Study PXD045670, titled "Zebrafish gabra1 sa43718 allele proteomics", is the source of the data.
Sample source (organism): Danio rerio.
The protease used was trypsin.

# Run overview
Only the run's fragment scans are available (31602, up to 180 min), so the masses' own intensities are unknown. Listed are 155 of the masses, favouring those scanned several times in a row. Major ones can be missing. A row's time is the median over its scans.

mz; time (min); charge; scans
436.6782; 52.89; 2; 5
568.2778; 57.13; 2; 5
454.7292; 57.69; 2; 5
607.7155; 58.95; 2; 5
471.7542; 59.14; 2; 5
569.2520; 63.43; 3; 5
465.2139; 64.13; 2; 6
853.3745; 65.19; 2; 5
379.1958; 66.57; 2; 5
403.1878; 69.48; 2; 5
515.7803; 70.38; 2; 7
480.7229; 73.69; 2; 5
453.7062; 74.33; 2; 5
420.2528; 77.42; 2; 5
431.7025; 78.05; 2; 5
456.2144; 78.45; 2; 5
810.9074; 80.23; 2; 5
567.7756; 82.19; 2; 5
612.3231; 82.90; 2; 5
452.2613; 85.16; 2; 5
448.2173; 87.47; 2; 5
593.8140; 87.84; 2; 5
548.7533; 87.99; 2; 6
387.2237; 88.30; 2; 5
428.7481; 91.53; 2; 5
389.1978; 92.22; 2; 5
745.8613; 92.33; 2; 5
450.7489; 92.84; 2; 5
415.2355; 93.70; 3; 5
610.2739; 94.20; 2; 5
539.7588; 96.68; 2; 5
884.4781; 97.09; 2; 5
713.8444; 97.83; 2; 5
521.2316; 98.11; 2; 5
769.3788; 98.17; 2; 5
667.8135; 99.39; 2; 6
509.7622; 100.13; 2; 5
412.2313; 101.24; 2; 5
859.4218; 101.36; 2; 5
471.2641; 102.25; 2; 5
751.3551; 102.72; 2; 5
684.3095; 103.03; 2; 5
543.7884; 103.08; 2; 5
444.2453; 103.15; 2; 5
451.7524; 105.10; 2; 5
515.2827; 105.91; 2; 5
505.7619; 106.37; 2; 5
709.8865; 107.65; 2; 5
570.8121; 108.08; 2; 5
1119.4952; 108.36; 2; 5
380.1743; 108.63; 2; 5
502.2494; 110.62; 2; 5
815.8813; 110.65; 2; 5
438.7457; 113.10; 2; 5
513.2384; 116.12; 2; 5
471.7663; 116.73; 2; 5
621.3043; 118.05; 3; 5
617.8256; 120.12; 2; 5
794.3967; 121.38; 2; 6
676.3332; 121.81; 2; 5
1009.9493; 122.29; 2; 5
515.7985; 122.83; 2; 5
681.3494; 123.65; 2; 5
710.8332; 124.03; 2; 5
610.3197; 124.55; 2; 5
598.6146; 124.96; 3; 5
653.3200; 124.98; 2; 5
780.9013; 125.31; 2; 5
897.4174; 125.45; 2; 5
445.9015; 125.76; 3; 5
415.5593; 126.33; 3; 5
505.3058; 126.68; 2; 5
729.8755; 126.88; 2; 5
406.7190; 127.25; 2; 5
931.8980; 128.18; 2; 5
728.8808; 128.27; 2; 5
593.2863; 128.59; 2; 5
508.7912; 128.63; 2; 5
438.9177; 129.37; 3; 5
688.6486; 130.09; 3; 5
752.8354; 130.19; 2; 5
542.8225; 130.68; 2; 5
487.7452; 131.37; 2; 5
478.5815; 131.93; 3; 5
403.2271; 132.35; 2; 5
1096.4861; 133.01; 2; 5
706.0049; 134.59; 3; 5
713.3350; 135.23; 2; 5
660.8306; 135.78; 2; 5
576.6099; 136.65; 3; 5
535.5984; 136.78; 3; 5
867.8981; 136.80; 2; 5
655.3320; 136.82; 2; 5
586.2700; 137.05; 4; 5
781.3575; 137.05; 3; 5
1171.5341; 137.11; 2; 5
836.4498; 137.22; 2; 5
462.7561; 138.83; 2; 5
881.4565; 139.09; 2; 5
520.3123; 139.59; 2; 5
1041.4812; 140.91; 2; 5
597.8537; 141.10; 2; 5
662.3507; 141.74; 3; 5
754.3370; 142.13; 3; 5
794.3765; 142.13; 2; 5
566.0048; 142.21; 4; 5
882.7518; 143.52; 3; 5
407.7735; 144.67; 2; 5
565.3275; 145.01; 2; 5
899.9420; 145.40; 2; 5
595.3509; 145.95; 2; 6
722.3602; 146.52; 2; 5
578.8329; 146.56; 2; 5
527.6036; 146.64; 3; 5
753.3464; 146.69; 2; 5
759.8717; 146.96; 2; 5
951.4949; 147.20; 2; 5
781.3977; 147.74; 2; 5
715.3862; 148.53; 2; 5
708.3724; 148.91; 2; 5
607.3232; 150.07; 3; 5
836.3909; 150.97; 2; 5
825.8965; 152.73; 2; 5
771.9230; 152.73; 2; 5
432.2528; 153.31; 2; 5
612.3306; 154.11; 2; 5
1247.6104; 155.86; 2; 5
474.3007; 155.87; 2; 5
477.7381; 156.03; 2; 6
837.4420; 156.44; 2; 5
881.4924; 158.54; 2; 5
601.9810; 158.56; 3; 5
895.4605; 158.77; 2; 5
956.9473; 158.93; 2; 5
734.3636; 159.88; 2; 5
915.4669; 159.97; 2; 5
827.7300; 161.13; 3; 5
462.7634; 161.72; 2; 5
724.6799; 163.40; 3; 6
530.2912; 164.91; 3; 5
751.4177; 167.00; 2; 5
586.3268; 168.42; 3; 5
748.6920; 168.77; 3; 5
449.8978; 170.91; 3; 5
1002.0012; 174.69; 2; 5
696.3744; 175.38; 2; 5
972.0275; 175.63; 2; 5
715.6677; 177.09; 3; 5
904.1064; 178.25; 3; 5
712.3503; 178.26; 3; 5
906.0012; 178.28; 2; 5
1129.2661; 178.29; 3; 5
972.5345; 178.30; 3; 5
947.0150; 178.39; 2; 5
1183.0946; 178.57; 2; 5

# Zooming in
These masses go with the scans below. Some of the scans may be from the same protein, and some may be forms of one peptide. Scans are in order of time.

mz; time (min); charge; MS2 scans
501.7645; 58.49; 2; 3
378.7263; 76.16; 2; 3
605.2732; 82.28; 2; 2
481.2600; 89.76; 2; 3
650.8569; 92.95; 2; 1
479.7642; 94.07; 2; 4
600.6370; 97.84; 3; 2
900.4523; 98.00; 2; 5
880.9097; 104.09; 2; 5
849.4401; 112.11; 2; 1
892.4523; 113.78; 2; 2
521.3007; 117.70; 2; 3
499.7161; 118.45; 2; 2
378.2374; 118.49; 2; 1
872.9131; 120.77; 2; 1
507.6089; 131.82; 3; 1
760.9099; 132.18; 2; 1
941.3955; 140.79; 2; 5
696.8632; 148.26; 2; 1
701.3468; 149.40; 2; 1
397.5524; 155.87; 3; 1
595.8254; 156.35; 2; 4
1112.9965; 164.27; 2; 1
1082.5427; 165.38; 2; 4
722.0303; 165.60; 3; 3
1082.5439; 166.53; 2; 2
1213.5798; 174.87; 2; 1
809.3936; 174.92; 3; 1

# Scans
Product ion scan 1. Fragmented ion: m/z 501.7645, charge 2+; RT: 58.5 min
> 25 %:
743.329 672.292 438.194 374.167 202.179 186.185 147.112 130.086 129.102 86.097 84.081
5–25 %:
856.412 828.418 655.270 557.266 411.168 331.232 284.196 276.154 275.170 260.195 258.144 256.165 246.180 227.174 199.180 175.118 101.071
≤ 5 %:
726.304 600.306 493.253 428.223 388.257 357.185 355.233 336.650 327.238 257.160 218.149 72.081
Candidates:
- RAEAEDAIK, 99%
Protein: ELAV-like protein 1a isoform X1 (elavl1a, A0AC58GEJ1)
Fragment assignments:
imm(K-NH3)	84.081
imm(L/I)	86.097
y1-H2O	129.102
y1-NH3	130.086
y1	147.112
y2	260.195
y3	331.232
b6^2+	336.650
b3	357.185
b4	428.223
precursor-NH3^2+	493.253
b5	557.266
b6-NH3	655.270
b6	672.292
b7-NH3	726.304
b7	743.329
a8	828.418
b8	856.412

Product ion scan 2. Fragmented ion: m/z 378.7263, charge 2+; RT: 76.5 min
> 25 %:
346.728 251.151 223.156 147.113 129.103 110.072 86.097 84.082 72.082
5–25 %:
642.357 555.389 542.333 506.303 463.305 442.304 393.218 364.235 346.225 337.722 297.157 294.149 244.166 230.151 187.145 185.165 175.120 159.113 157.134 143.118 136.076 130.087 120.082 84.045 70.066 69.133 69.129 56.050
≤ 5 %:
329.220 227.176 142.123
Candidates:
- IGVNQPK picked at isotope +1, 15%
- TPRAVGR, 15%
The fragments do not clearly separate these candidates.
Fragment assignments for the first candidate:
imm(P)	70.066
imm(V)	72.082
imm(Q-NH3)	84.045
imm(K-NH3)	84.082
imm(L/I)	86.097
y1-H2O	129.103
y1-NH3	130.087
a2	143.118
y1	147.113
y2	244.166
y6	642.357

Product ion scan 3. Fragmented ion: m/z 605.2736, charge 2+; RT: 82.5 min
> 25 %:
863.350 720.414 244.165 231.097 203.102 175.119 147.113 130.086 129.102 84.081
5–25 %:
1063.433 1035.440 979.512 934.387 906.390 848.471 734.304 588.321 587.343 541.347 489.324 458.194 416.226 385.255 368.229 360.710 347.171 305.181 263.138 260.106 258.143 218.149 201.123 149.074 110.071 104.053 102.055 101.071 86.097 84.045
Candidates:
- ARDDFEEAEK, 99%
Protein: Glucosidase 2 subunit beta (prkcsh, A0A8M2BBI5)
Fragment assignments:
imm(E-H2O)	84.045
imm(K-NH3)	84.081
imm(E)	102.055
y1-H2O	129.102
y1-NH3	130.086
y1	147.113
y2-H2O	258.143
b4	458.194
b6	734.304
b7	863.350
a8	906.390
b8	934.387
a9	1035.440
b9	1063.433

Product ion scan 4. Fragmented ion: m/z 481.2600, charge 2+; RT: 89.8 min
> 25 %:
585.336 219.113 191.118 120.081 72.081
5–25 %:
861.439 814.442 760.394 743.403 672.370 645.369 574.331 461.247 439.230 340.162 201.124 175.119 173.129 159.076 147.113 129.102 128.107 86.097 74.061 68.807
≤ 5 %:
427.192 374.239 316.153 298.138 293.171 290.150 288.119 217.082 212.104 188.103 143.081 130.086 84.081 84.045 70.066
Candidates:
- FAASPNQVK, 99%
Protein: ELAV-like protein 1a isoform X1 (elavl1a, A0AC58GEJ1)
Fragment assignments:
imm(P)	70.066
imm(V)	72.081
imm(Q-NH3)	84.045
imm(K-NH3)	84.081
imm(F)	120.081
y1-H2O	129.102
y1-NH3	130.086
int. AA	143.081
y1	147.113
int. AS	159.076
a2	191.118
int. PN	212.104
b2	219.113
b3	290.150
y5^2+	293.171
int. PNQ	340.162
y3	374.239
int. SPNQ	427.192
int. PNQV	439.230
y5	585.336
y6	672.370
y7	743.403
y8	814.442

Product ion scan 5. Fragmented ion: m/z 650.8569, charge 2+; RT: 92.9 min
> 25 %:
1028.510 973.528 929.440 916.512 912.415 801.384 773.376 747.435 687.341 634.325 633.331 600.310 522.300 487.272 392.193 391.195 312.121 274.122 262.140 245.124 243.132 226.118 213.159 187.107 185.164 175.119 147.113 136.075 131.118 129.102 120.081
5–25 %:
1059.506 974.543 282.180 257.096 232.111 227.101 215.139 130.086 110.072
Candidates:
- KERAFFLFDK, 75%
Protein: Pleckstrin homology domain-containing family G member 2 (plekhg2, A0AC58HCI9), if the peptide is right
Fragment assignments:
imm(F)	120.081
y1-H2O	129.102
y1-NH3	130.086
y1	147.113
y2	262.140
y3-H2O	391.195
y4	522.300
Probably co-isolated: LC[Carbamidomethyl]VQNSPQEAR/2 at m/z 651.32, with y1 175.119, b2 274.122, y5 600.310, y6 687.341, y7 801.384, y8 929.440, y9 1028.510

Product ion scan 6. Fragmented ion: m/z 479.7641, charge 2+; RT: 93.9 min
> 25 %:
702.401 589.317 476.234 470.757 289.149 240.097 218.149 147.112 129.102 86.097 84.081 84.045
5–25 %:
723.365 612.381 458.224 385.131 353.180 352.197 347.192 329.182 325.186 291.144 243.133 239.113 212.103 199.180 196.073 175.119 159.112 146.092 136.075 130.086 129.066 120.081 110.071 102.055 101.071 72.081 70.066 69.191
Candidates:
- QQLIEEAK, 98%
Protein: Glucosidase 2 subunit beta (prkcsh, A0A8M2BBI5)
Fragment assignments:
imm(E-H2O)	84.045
imm(K-NH3)	84.081
imm(L/I)	86.097
a1	101.071
imm(E)	102.055
y1-H2O	129.102
y1-NH3	130.086
y1	147.112
y2	218.149
b2-H2O	239.113
b2-NH3	240.097
int. IE	243.133
y3-H2O	329.182
y3	347.192
b3-H2O	352.197
b3-NH3	353.180
y4-H2O	458.224
precursor-H2O^2+	470.757
y4	476.234
y5	589.317
y6	702.401
b6-H2O	723.365

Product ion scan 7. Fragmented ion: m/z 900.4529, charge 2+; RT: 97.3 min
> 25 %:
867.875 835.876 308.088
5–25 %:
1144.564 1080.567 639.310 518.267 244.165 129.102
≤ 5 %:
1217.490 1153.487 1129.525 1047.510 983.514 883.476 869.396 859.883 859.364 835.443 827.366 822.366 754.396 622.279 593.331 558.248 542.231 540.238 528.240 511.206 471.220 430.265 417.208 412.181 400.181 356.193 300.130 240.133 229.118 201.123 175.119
Candidates:
- DLNGQKPPGAAEQM[Oxidation]TVK, 90%
Protein: ELAV-like protein 1a isoform X1 (elavl1a, A0AC58GEJ1)
Fragment assignments:
y1-H2O	129.102
a2	201.123
b2	229.118
b4	400.181
b8-NH3^2+	417.208
y4-CH4SO	430.265
b5	528.240
b6-NH3	639.310
y10-CH4SO	983.514
y10	1047.510
y11-CH4SO	1080.567
y11	1144.564

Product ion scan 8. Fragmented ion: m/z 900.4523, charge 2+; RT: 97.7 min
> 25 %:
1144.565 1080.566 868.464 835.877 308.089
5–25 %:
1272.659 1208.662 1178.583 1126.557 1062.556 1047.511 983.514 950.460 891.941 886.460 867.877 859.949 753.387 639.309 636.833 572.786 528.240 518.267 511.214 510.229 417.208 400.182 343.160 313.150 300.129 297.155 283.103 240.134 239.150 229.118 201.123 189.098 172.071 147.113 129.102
Same precursor as scan 7 and at about the same time. The peaks in common include that scan's b2, b4, b5, y10 and y11.
Candidates:
- DLNGQKPPGAAEQM[Oxidation]TVK, 99%
Protein: ELAV-like protein 1a isoform X1 (elavl1a, A0AC58GEJ1)
Fragment assignments:
y1-H2O	129.102
y1	147.113
int. NG	172.071
a2	201.123
b2	229.118
int. PGAA	297.155
int. NGQ	300.129
b3	343.160
b4	400.182
b8-NH3^2+	417.208
b5-H2O	510.229
b5-NH3	511.214
b5	528.240
y11^2+	572.786
y12^2+	636.833
b6-NH3	639.309
b7	753.387
y9-CH4SO	886.460
precursor-NH3^2+	891.941
y9	950.460
y10-CH4SO	983.514
y10	1047.511
y11-CH4SO	1080.566
y11-H2O	1126.557
y11	1144.565
b12	1178.583
y12-CH4SO	1208.662
y12	1272.659

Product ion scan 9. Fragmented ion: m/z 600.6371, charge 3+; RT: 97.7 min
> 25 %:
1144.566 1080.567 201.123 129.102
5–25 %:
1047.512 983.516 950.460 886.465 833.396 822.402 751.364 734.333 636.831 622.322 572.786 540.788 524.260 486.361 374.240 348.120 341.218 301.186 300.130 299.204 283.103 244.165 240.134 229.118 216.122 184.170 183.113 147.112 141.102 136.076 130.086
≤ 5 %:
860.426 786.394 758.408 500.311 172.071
Same neutral mass as scan 8, at another charge and at about the same time. The peaks in common include that scan's b2, y1, y9, y10, y11, y11^2+ and y12^2+.
Candidates:
- DLNGQKPPGAAEQM[Oxidation]TVK, 99%
Protein: ELAV-like protein 1a isoform X1 (elavl1a, A0AC58GEJ1)
Fragment assignments:
y1-H2O	129.102
y1-NH3	130.086
y1	147.112
int. NG	172.071
a2	201.123
b2	229.118
int. NGQ	300.130
y10^2+	524.260
y11-CH4SO^2+	540.788
y11^2+	572.786
y5	622.322
y12^2+	636.831
y6-NH3	734.333
y6	751.364
y7-CH4SO	758.408
y15^2+	786.394
y7	822.402
y9-CH4SO	886.465
y9	950.460
y10-CH4SO	983.516
y10	1047.512
y11-CH4SO	1080.567
y11	1144.566

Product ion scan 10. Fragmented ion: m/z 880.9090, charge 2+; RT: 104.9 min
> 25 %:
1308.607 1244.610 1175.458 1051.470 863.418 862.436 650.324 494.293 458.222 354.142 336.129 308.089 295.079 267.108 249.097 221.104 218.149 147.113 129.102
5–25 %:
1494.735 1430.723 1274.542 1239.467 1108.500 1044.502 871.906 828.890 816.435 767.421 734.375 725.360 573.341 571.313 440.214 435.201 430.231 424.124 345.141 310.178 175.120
Candidates:
- EHSVSLDNM[Oxidation]SAEQVAK, 90%
Protein: NADH dehydrogenase [ubiquinone] 1 alpha subcomplex subunit 2 (ndufa2, Q4VBI5)
Fragment assignments:
y1-H2O	129.102
y1	147.113
y2	218.149
b2-H2O	249.097
b2	267.108
b3-H2O	336.129
b3	354.142
b4-H2O	435.201
y8^2+	440.214
precursor-H2O^2+	871.906
y10	1108.500
y12-CH4SO	1244.610
y12	1308.607

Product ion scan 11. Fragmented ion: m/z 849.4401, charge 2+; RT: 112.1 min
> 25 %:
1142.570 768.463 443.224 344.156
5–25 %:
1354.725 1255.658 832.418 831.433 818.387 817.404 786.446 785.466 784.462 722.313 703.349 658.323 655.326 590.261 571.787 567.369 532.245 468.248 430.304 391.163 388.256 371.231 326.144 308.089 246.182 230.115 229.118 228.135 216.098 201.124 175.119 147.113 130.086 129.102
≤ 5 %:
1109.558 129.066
Candidates:
- NTQVIPQVYHQQSR, 99%
Protein: ELAV-like protein 1a isoform X1 (elavl1a, A0AC58GEJ1)
Fragment assignments:
y1	175.119
b2	216.098
int. QV	228.135
int. TQ	230.115
b3-H2O	326.144
b3	344.156
b4	443.224
y9^2+	571.787
y5	655.326
y6	818.387
y9	1142.570
y10	1255.658
y11	1354.725

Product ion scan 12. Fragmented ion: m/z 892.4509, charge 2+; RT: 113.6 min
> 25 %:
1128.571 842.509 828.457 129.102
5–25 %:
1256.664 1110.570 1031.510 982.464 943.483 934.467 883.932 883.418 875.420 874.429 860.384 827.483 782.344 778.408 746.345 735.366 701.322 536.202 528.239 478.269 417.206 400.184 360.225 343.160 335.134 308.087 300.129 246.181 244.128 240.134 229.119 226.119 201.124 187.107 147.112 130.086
Compared with scan 9, this peptide measures about 16.00 Da lighter. Recurring here: that scan's b2 and y1. Moved by the same mass: scan 9's y6 to 735.366, y9 to 934.467, y10 to 1031.510, y11 to 1128.571.
Candidates:
- DLNGQKPPGAAEQMTVK, 99%
Protein: ELAV-like protein 1a isoform X1 (elavl1a, A0AC58GEJ1)
Fragment assignments:
y1-H2O	129.102
y1-NH3	130.086
y1	147.112
a2	201.124
int. PGA	226.119
b2	229.119
y2	246.181
int. NGQ	300.129
b3	343.160
b4	400.184
b8-NH3^2+	417.206
y4	478.269
b5	528.239
y6	735.366
precursor-NH3^2+	883.932
y9	934.467
y10	1031.510
y11	1128.571
y12	1256.664

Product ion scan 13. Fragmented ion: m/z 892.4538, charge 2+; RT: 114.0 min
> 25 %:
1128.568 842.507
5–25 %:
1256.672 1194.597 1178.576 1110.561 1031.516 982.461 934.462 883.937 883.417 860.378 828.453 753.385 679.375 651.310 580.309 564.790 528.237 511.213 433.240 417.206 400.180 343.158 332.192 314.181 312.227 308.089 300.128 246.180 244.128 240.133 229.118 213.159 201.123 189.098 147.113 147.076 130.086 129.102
Same precursor as scan 12 and at about the same time. Recurring here: that scan's b4, b5, y1, y2, y9, y10, y11 and y12.
Candidates:
- DLNGQKPPGAAEQMTVK, 99%
Protein: ELAV-like protein 1a isoform X1 (elavl1a, A0AC58GEJ1)
Fragment assignments:
y1-H2O	129.102
y1-NH3	130.086
y1	147.113
a2	201.123
b2	229.118
y2	246.180
int. NGQ	300.128
int. GQK	314.181
b3	343.158
b4	400.180
b8-NH3^2+	417.206
b5-NH3	511.213
b5	528.237
y11^2+	564.790
b7	753.385
precursor-NH3^2+	883.937
y9	934.462
y10	1031.516
y11-H2O	1110.561
y11	1128.568
b12	1178.576
y12	1256.672

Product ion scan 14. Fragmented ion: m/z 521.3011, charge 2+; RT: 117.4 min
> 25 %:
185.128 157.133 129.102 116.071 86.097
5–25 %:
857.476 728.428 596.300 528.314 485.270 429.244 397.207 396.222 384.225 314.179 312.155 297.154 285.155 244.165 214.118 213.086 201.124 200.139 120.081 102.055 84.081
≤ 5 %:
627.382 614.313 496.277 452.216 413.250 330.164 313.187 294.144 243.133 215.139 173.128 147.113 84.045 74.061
Candidates:
- ALETVVNAKP, 99%
Protein: NADH dehydrogenase [ubiquinone] 1 alpha subcomplex subunit 2 (ndufa2, Q4VBI5)
Fragment assignments:
imm(T)	74.061
imm(E-H2O)	84.045
imm(K-NH3)	84.081
imm(L/I)	86.097
imm(E)	102.055
y1	116.071
a2	157.133
int. TV-CO	173.128
b2	185.128
int. AK	200.139
int. TV	201.124
int. VN	214.118
int. LE-CO	215.139
int. LE	243.133
y2	244.165
int. VNA	285.155
int. ETV-H2O	312.155
int. VVN	313.187
int. NAK	314.179
int. ETV	330.164
int. VVNA	384.225
b4-H2O	397.207
int. VNAK	413.250
y4	429.244
b5-H2O	496.277
y5	528.314
y6	627.382
y7	728.428
y8	857.476

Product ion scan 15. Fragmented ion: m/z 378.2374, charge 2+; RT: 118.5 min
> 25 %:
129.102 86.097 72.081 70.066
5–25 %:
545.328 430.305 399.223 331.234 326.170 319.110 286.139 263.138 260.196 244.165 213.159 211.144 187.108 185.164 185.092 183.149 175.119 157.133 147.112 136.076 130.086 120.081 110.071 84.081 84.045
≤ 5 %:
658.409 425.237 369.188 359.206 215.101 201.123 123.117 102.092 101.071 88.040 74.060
Candidates:
- PLDVALK, 90%
Fragment assignments:
imm(P)	70.066
imm(V)	72.081
imm(K-NH3)	84.081
imm(L/I)	86.097
imm(D)	88.040
y1-H2O	129.102
y1-NH3	130.086
y1	147.112
a2	183.149
int. DV-CO	187.108
b2	211.144
int. DV	215.101
y2	260.196
int. DVA	286.139
b3	326.170
y3	331.234
int. LDVA	399.223
b4	425.237
y4	430.305
y5	545.328
y6	658.409

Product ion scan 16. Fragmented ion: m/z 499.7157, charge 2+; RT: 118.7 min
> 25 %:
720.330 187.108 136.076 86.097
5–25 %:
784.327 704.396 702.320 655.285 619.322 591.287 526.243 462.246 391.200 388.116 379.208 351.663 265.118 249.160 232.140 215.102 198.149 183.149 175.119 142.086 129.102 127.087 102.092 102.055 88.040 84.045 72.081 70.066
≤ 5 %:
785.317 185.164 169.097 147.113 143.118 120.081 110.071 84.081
Candidates:
- DVEEM[Oxidation]FGR, 99%
Protein: ELAV-like protein 1a isoform X1 (elavl1a, A0AC58GEJ1)
Fragment assignments:
imm(V)	72.081
imm(E-H2O)	84.045
a1	88.040
imm(E)	102.055
imm(F)	120.081
y1	175.119
a2	187.108
b2	215.102
y2	232.140
y3	379.208
y4-CH4SO	462.246
y4	526.243
y5-CH4SO	591.287
y5	655.285
y6-CH4SO	720.330
y6	784.327

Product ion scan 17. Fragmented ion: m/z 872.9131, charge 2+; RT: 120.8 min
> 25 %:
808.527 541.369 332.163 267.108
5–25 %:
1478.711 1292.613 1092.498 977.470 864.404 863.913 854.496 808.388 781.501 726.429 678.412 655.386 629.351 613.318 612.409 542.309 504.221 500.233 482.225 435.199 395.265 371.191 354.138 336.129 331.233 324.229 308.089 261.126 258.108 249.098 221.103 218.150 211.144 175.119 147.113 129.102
Relative to scan 10, the neutral mass is about 15.99 Da lighter. Shared peaks include scan 10's b2, b3, y1 and y2. Moved by the same mass: scan 10's y10 to 1092.498, y12 to 1292.613.
Candidates:
- EHSVSLDNMSAEQVAK, 99%
Protein: NADH dehydrogenase [ubiquinone] 1 alpha subcomplex subunit 2 (ndufa2, Q4VBI5)
Fragment assignments:
y1-H2O	129.102
y1	147.113
y2	218.150
b2-H2O	249.098
b2	267.108
b3-H2O	336.129
b3	354.138
b4-H2O	435.199
y15^2+	808.388
precursor-H2O^2+	863.913
precursor-NH3^2+	864.404
y9	977.470
y10	1092.498
y12	1292.613
y14	1478.711

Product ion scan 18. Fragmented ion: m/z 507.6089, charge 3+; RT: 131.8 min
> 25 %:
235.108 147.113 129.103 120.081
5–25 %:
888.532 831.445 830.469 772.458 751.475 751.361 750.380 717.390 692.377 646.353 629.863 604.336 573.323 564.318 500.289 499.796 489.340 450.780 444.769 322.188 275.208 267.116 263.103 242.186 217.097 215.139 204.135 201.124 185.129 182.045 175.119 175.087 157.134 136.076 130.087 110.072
Candidates:
- DFIEQHYVTLKK, 99%
Protein: NADH dehydrogenase [ubiquinone] 1 alpha subcomplex subunit 2 (ndufa2, Q4VBI5)
Fragment assignments:
imm(H)	110.072
imm(F)	120.081
y1-H2O	129.103
y1-NH3	130.087
imm(Y)	136.076
y1	147.113
int. VT	201.124
int. TL	215.139
a2	235.108
int. LK	242.186
b2	263.103
y2	275.208
y7^2+	444.769
y4	489.340
y8-H2O^2+	499.796
y8-NH3^2+	500.289
y9-H2O^2+	564.318
y9^2+	573.323
y10^2+	629.863
y6	751.475
y7	888.532

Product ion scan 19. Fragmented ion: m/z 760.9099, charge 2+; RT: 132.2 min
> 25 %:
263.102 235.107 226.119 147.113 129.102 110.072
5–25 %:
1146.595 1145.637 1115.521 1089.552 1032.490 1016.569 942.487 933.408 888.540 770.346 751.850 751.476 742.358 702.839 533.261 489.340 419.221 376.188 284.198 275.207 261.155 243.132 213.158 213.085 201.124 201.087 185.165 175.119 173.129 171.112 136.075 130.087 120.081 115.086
The same neutral mass as scan 18, at another charge and at about the same time. The peaks in common include scan 18's b2, y1, y2, y4, y6 and y7.
Candidates:
- DFIEQHYVTLKK, 99%
Protein: NADH dehydrogenase [ubiquinone] 1 alpha subcomplex subunit 2 (ndufa2, Q4VBI5)
Fragment assignments:
imm(H)	110.072
imm(F)	120.081
y1-H2O	129.102
y1-NH3	130.087
imm(Y)	136.075
y1	147.113
int. VT-CO	173.129
int. VT	201.124
a2	235.107
int. IE	243.132
b2	263.102
y2	275.207
b3	376.188
y4	489.340
y6	751.476
b6	770.346
y7	888.540
b7	933.408
b8	1032.490
b9-H2O	1115.521
y9	1145.637

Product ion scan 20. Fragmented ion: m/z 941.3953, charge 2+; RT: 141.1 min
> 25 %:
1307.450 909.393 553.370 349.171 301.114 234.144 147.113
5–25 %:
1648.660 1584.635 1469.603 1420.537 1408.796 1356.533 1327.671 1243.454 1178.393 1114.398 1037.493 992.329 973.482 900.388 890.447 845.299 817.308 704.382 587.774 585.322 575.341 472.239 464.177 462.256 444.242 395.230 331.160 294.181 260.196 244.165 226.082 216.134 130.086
Candidates:
- [Acetyl]-SNGYEDHM[Oxidation]ADELIDSK, 99%
Protein: ELAV-like protein 1a isoform X1 (elavl1a, A0AC58GEJ1)
Fragment assignments:
y1-NH3	130.086
y1	147.113
y2-H2O	216.134
b2-H2O	226.082
y2	234.144
b3	301.114
y3-H2O	331.160
y3	349.171
y4-H2O	444.242
y4	462.256
b4	464.177
y5	575.341
y10^2+	587.774
y6	704.382
a7	817.308
b7	845.299
y8	890.447
precursor-CH4SO^2+	909.393
y9-CH4SO	973.482
b8	992.329
y9	1037.493
b10	1178.393
b11-CH4SO	1243.454
b11	1307.450
b12-CH4SO	1356.533
b12	1420.537
b14-CH4SO	1584.635
b14	1648.660

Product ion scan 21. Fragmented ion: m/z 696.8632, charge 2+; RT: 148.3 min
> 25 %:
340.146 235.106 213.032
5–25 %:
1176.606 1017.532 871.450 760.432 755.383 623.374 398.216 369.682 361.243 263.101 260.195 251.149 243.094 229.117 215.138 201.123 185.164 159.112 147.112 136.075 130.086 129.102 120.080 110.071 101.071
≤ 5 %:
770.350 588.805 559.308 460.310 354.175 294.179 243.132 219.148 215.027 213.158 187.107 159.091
Relative to scan 18, this peptide measures about 128.09 Da lighter. Recurring here: scan 18's b2 and y1. Moved by the same mass: scan 18's y4 to 361.243 (y3 here), y6 to 623.374 (y5 here), y7 to 760.432 (y6 here).
Candidates:
- DFIEQHYVTLK, 99%
Protein: NADH dehydrogenase [ubiquinone] 1 alpha subcomplex subunit 2 (ndufa2, Q4VBI5)
Fragment assignments:
imm(Q)	101.071
imm(H)	110.071
imm(F)	120.080
y1-H2O	129.102
y1-NH3	130.086
imm(Y)	136.075
y1	147.112
a2	235.106
y2	260.195
b2	263.101
y3	361.243
y4	460.310
y5	623.374
y6	760.432
b6	770.350
y8	1017.532

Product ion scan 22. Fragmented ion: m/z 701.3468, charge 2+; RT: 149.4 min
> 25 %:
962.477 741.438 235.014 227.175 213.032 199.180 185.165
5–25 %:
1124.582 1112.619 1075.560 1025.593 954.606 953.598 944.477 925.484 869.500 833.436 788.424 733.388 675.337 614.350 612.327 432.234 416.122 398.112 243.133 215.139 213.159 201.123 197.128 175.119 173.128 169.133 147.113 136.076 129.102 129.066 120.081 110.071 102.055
Candidates:
- EC[Carbamidomethyl]SGVQPVLWAR, 90%
Protein: NADH dehydrogenase [ubiquinone] 1 alpha subcomplex subunit 2 (ndufa2, Q4VBI5)
Fragment assignments:
a1	102.055
y1	175.119
b4-H2O	416.122
y3	432.234
y6	741.438
y7	869.500
y9	1025.593
y10	1112.619

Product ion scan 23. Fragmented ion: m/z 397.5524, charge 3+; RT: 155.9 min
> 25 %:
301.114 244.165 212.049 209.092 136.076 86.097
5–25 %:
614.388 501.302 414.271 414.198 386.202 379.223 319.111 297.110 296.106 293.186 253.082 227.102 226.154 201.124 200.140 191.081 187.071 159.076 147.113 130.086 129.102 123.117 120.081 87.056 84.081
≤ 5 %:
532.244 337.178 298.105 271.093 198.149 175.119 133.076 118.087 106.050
Candidates:
- DANLYISGLPK, 99%
Protein: ELAV-like protein 1a isoform X1 (elavl1a, A0AC58GEJ1)
Fragment assignments:
imm(K-NH3)	84.081
imm(L/I)	86.097
imm(N)	87.056
y1-H2O	129.102
y1-NH3	130.086
imm(Y)	136.076
y1	147.113
a2	159.076
b2	187.071
int. IS	201.124
y2-H2O	226.154
y2	244.165
b3	301.114
a4	386.202
b4	414.198
y4	414.271
y5	501.302
y6	614.388

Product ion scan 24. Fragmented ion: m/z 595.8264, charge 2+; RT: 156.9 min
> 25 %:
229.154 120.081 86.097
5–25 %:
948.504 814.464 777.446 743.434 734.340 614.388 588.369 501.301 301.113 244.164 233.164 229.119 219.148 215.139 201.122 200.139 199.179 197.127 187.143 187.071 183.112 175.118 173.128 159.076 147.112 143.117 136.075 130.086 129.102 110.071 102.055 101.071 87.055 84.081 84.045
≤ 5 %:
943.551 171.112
Same neutral mass as scan 23, in a different charge state. Shared peaks include that scan's b2, b3, y1, y2, y5 and y6.
Candidates:
- DANLYISGLPK, 99%
Protein: ELAV-like protein 1a isoform X1 (elavl1a, A0AC58GEJ1)
Fragment assignments:
imm(K-NH3)	84.081
imm(L/I)	86.097
imm(N)	87.055
y1-H2O	129.102
y1-NH3	130.086
imm(Y)	136.075
int. GL-CO	143.117
y1	147.112
a2	159.076
int. GL	171.112
int. IS-CO	173.128
int. IS-H2O	183.112
b2	187.071
int. IS	201.122
y2	244.164
b3	301.113
y5	501.301
y6	614.388
y7	777.446

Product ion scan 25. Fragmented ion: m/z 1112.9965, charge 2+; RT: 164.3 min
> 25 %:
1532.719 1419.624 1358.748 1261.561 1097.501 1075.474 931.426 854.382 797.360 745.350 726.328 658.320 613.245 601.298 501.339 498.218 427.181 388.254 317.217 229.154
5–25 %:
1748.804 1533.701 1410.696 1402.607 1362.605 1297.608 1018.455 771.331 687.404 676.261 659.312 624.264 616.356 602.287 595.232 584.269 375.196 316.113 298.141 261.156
Candidates:
- FGGSETNLGTWGSWSGPENNK, 99%
Protein: Glucosidase 2 subunit beta (prkcsh, A0A8M2BBI5)
Fragment assignments:
y2	261.156
y3	375.196
y5-NH3	584.269
y5	601.298
y6	658.320
b7-NH3	676.261
y7	745.350
y8	931.426
y9	1018.455
y10	1075.474
y11	1261.561
y12	1362.605
y13-NH3	1402.607
y13	1419.624
y14	1532.719

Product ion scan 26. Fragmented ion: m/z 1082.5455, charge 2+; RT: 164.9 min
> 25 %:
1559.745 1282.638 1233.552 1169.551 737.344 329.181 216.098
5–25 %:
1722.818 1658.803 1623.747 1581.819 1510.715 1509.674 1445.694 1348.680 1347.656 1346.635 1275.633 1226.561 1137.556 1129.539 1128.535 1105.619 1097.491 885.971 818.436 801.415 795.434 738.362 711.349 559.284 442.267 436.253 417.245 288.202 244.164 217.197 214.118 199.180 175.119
Candidates:
- TNLIVNYLPQNM[Oxidation]SQDELR, 90%
Protein: ELAV-like protein 1a isoform X1 (elavl1a, A0AC58GEJ1)
Fragment assignments:
y1	175.119
int. VN	214.118
b2	216.098
y2	288.202
b3	329.181
y3	417.245
b4	442.267
b7-NH3	801.415
b7	818.436
y10-CH4SO	1169.551
y10	1233.552
y11-CH4SO	1282.638
y11	1346.635
y12-CH4SO	1445.694
y13-CH4SO	1559.745
y13	1623.747
y14-CH4SO	1658.803
y14	1722.818

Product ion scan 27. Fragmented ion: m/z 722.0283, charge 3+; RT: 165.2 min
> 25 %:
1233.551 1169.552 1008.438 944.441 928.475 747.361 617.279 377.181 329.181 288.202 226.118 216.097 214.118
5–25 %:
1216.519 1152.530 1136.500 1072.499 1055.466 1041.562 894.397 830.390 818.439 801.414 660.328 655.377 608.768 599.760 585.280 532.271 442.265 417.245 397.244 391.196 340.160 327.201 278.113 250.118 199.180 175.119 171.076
Same neutral mass as scan 26, in a different charge state and at about the same time. The peaks in common include scan 26's b2, b3, b4, b7, y1, y2, y3 and y10.
Candidates:
- TNLIVNYLPQNM[Oxidation]SQDELR, 99%
Protein: ELAV-like protein 1a isoform X1 (elavl1a, A0AC58GEJ1)
Fragment assignments:
y1	175.119
int. VN	214.118
b2	216.097
int. PQ	226.118
int. NY-CO	250.118
int. NY	278.113
y2	288.202
int. IVN	327.201
b3	329.181
int. PQN	340.160
int. VNY	377.181
int. NYL	391.196
y3	417.245
b4	442.265
y4	532.271
y10-CH4SO^2+	585.280
y10-NH3^2+	608.768
y10^2+	617.279
b6	655.377
y5	660.328
y6	747.361
b7-NH3	801.414
b7	818.439
y7	894.397
y8-CH4SO	944.441
y8	1008.438
y9-CH4SO	1072.499
y9	1136.500
y10-CH4SO	1169.552
y10-NH3	1216.519
y10	1233.551

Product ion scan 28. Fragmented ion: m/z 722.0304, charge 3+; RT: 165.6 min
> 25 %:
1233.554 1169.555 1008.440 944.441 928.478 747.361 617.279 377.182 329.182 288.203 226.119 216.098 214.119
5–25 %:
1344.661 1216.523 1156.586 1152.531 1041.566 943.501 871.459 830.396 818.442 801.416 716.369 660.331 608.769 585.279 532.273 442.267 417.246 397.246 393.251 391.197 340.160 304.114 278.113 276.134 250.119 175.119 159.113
The same precursor as scan 27 and at about the same time. Shared peaks include scan 27's y2, y3, y4, y5, y6, y8, y10 and y10^2+.
Candidates:
- TNLIVNYLPQNM[Oxidation]SQDELR, 99%
Protein: ELAV-like protein 1a isoform X1 (elavl1a, A0AC58GEJ1)
Fragment assignments:
y1	175.119
int. VN	214.119
b2	216.098
int. PQ	226.119
int. NY-CO	250.119
int. NY	278.113
y2	288.203
b3	329.182
int. PQN	340.160
int. VNY	377.182
int. NYL	391.197
y3	417.246
b4	442.267
y4	532.273
y10-CH4SO^2+	585.279
y10-NH3^2+	608.769
y10^2+	617.279
y5	660.331
y6	747.361
b7-NH3	801.416
b7	818.442
y7-CH4SO	830.396
y8-CH4SO	944.441
y8	1008.440
y10-CH4SO	1169.555
y10-NH3	1216.523
y10	1233.554

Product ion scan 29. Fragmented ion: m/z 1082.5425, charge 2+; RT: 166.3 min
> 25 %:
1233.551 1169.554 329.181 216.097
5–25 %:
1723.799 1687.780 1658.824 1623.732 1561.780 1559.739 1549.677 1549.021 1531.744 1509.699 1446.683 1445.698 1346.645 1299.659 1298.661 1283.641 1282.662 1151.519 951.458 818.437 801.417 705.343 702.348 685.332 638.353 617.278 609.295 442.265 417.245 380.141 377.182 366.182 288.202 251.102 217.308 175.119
Same neutral mass as scan 28, in a different charge state. Recurring here: scan 28's b3, b4, b7, y1, y2, y3, y10 and y10^2+.
Candidates:
- TNLIVNYLPQNM[Oxidation]SQDELR, 99%
Protein: ELAV-like protein 1a isoform X1 (elavl1a, A0AC58GEJ1)
Fragment assignments:
y1	175.119
b2	216.097
y2	288.202
b3	329.181
int. VNY	377.182
y3	417.245
b4	442.265
y10^2+	617.278
b6-NH3	638.353
b7-NH3	801.417
b7	818.437
y10-CH4SO	1169.554
y10	1233.551
y11	1346.645
y12-CH4SO	1445.698
y12	1509.699
y13-CH4SO	1559.739
y13	1623.732

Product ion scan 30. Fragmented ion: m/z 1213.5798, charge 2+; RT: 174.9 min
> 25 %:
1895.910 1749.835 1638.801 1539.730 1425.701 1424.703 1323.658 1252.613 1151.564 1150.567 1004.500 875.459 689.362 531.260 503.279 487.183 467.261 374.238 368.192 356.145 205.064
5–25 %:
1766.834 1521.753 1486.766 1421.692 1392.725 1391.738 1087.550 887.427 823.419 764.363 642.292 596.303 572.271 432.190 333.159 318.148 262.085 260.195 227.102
Candidates:
- GLM[Oxidation]GGVEQVDTATFESVWENIK, 99%
Protein: Glucosidase 2 subunit beta (prkcsh, A0A8M2BBI5)
Fragment assignments:
int. M[Oxidation]G	205.064
y2	260.195
int. M[Oxidation]GG	262.085
b3	318.148
b5-CH4SO	368.192
y3	374.238
b5	432.190
b6-CH4SO	467.261
y4	503.279
b6	531.260
b7-CH4SO	596.303
b7-H2O	642.292
y5	689.362
y7	875.459
b9	887.427
y8	1004.500
y9	1151.564
y10	1252.613
y11	1323.658
y12	1424.703
y12 isotope	1425.701
y13	1539.730
y14	1638.801
y15-NH3	1749.835
y15	1766.834
y16	1895.910

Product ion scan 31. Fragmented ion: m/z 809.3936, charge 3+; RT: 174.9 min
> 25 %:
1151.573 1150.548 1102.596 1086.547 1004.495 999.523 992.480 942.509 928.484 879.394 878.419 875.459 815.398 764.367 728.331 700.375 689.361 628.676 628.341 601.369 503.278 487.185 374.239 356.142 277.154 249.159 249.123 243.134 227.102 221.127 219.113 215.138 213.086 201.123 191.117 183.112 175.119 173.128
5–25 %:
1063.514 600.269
The same neutral mass as scan 30, at another charge and at about the same time. The peaks in common include that scan's y3, y4, y5, y7, y8 and y9.
Candidates:
- GLM[Oxidation]GGVEQVDTATFESVWENIK, 90%
Protein: Glucosidase 2 subunit beta (prkcsh, A0A8M2BBI5)
Fragment assignments:
y3	374.239
y4	503.278
y5	689.361
y7	875.459
y8	1004.495
y9	1151.573
Probably co-isolated: IYPEEMIQTGISAIDGM[Oxidation]NSIAR/3 at m/z 809.06, with y1 175.119, b2 277.154, y7 764.367, y8 879.394, y9 992.480, y10 1063.514, y11 1150.548

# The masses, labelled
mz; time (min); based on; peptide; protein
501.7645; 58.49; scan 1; RAEAEDAIK; elavl1a
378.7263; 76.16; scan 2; IGVNQPK picked at isotope +1 (only a guess); -
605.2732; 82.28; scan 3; ARDDFEEAEK; prkcsh
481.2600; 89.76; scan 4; FAASPNQVK; elavl1a
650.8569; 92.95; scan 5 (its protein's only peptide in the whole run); KERAFFLFDK (uncertain); plekhg2, if the peptide is right (rests on one peptide)
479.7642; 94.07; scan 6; QQLIEEAK; prkcsh
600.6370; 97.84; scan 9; DLNGQKPPGAAEQM[Oxidation]TVK; elavl1a
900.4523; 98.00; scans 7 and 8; DLNGQKPPGAAEQM[Oxidation]TVK; elavl1a
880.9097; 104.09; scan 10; EHSVSLDNM[Oxidation]SAEQVAK; ndufa2
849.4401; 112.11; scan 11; NTQVIPQVYHQQSR; elavl1a
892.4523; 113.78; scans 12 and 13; DLNGQKPPGAAEQMTVK; elavl1a
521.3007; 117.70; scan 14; ALETVVNAKP; ndufa2
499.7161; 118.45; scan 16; DVEEM[Oxidation]FGR; elavl1a
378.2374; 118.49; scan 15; PLDVALK; -
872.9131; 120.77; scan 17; EHSVSLDNMSAEQVAK; ndufa2
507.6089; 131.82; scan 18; DFIEQHYVTLKK; ndufa2
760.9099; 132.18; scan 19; DFIEQHYVTLKK; ndufa2
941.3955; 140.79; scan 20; [Acetyl]-SNGYEDHM[Oxidation]ADELIDSK; elavl1a
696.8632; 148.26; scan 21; DFIEQHYVTLK; ndufa2
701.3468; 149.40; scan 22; EC[Carbamidomethyl]SGVQPVLWAR; ndufa2
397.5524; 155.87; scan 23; DANLYISGLPK; elavl1a
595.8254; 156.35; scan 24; DANLYISGLPK; elavl1a
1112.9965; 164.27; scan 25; FGGSETNLGTWGSWSGPENNK; prkcsh
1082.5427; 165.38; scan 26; TNLIVNYLPQNM[Oxidation]SQDELR; elavl1a
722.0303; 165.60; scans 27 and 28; TNLIVNYLPQNM[Oxidation]SQDELR; elavl1a
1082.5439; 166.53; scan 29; TNLIVNYLPQNM[Oxidation]SQDELR; elavl1a
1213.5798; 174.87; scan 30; GLM[Oxidation]GGVEQVDTATFESVWENIK; prkcsh
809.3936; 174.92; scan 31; GLM[Oxidation]GGVEQVDTATFESVWENIK; prkcsh

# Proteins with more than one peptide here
- Scans 1, 4, 7, 8, 9, 11, 12, 13, 16, 20, 23, 24, 26, 27, 28 and 29: 8 peptides of ELAV-like protein 1a isoform X1 (elavl1a, A0AC58GEJ1). These scans cover residues 18-51, 119-129, 135-142 and 171-219 of its 340 residues.
- Scans 3, 6, 25, 30 and 31: 4 peptides of Glucosidase 2 subunit beta (prkcsh, A0A8M2BBI5). These scans cover residues 190-197, 303-324, 417-426 and 483-503 of its 572 residues.
- Scans 10, 14, 17, 18, 19, 21 and 22: 5 peptides of NADH dehydrogenase [ubiquinone] 1 alpha subcomplex subunit 2 (ndufa2, Q4VBI5). These scans cover residues 37-48, 59-70 and 76-101 of its 101 residues.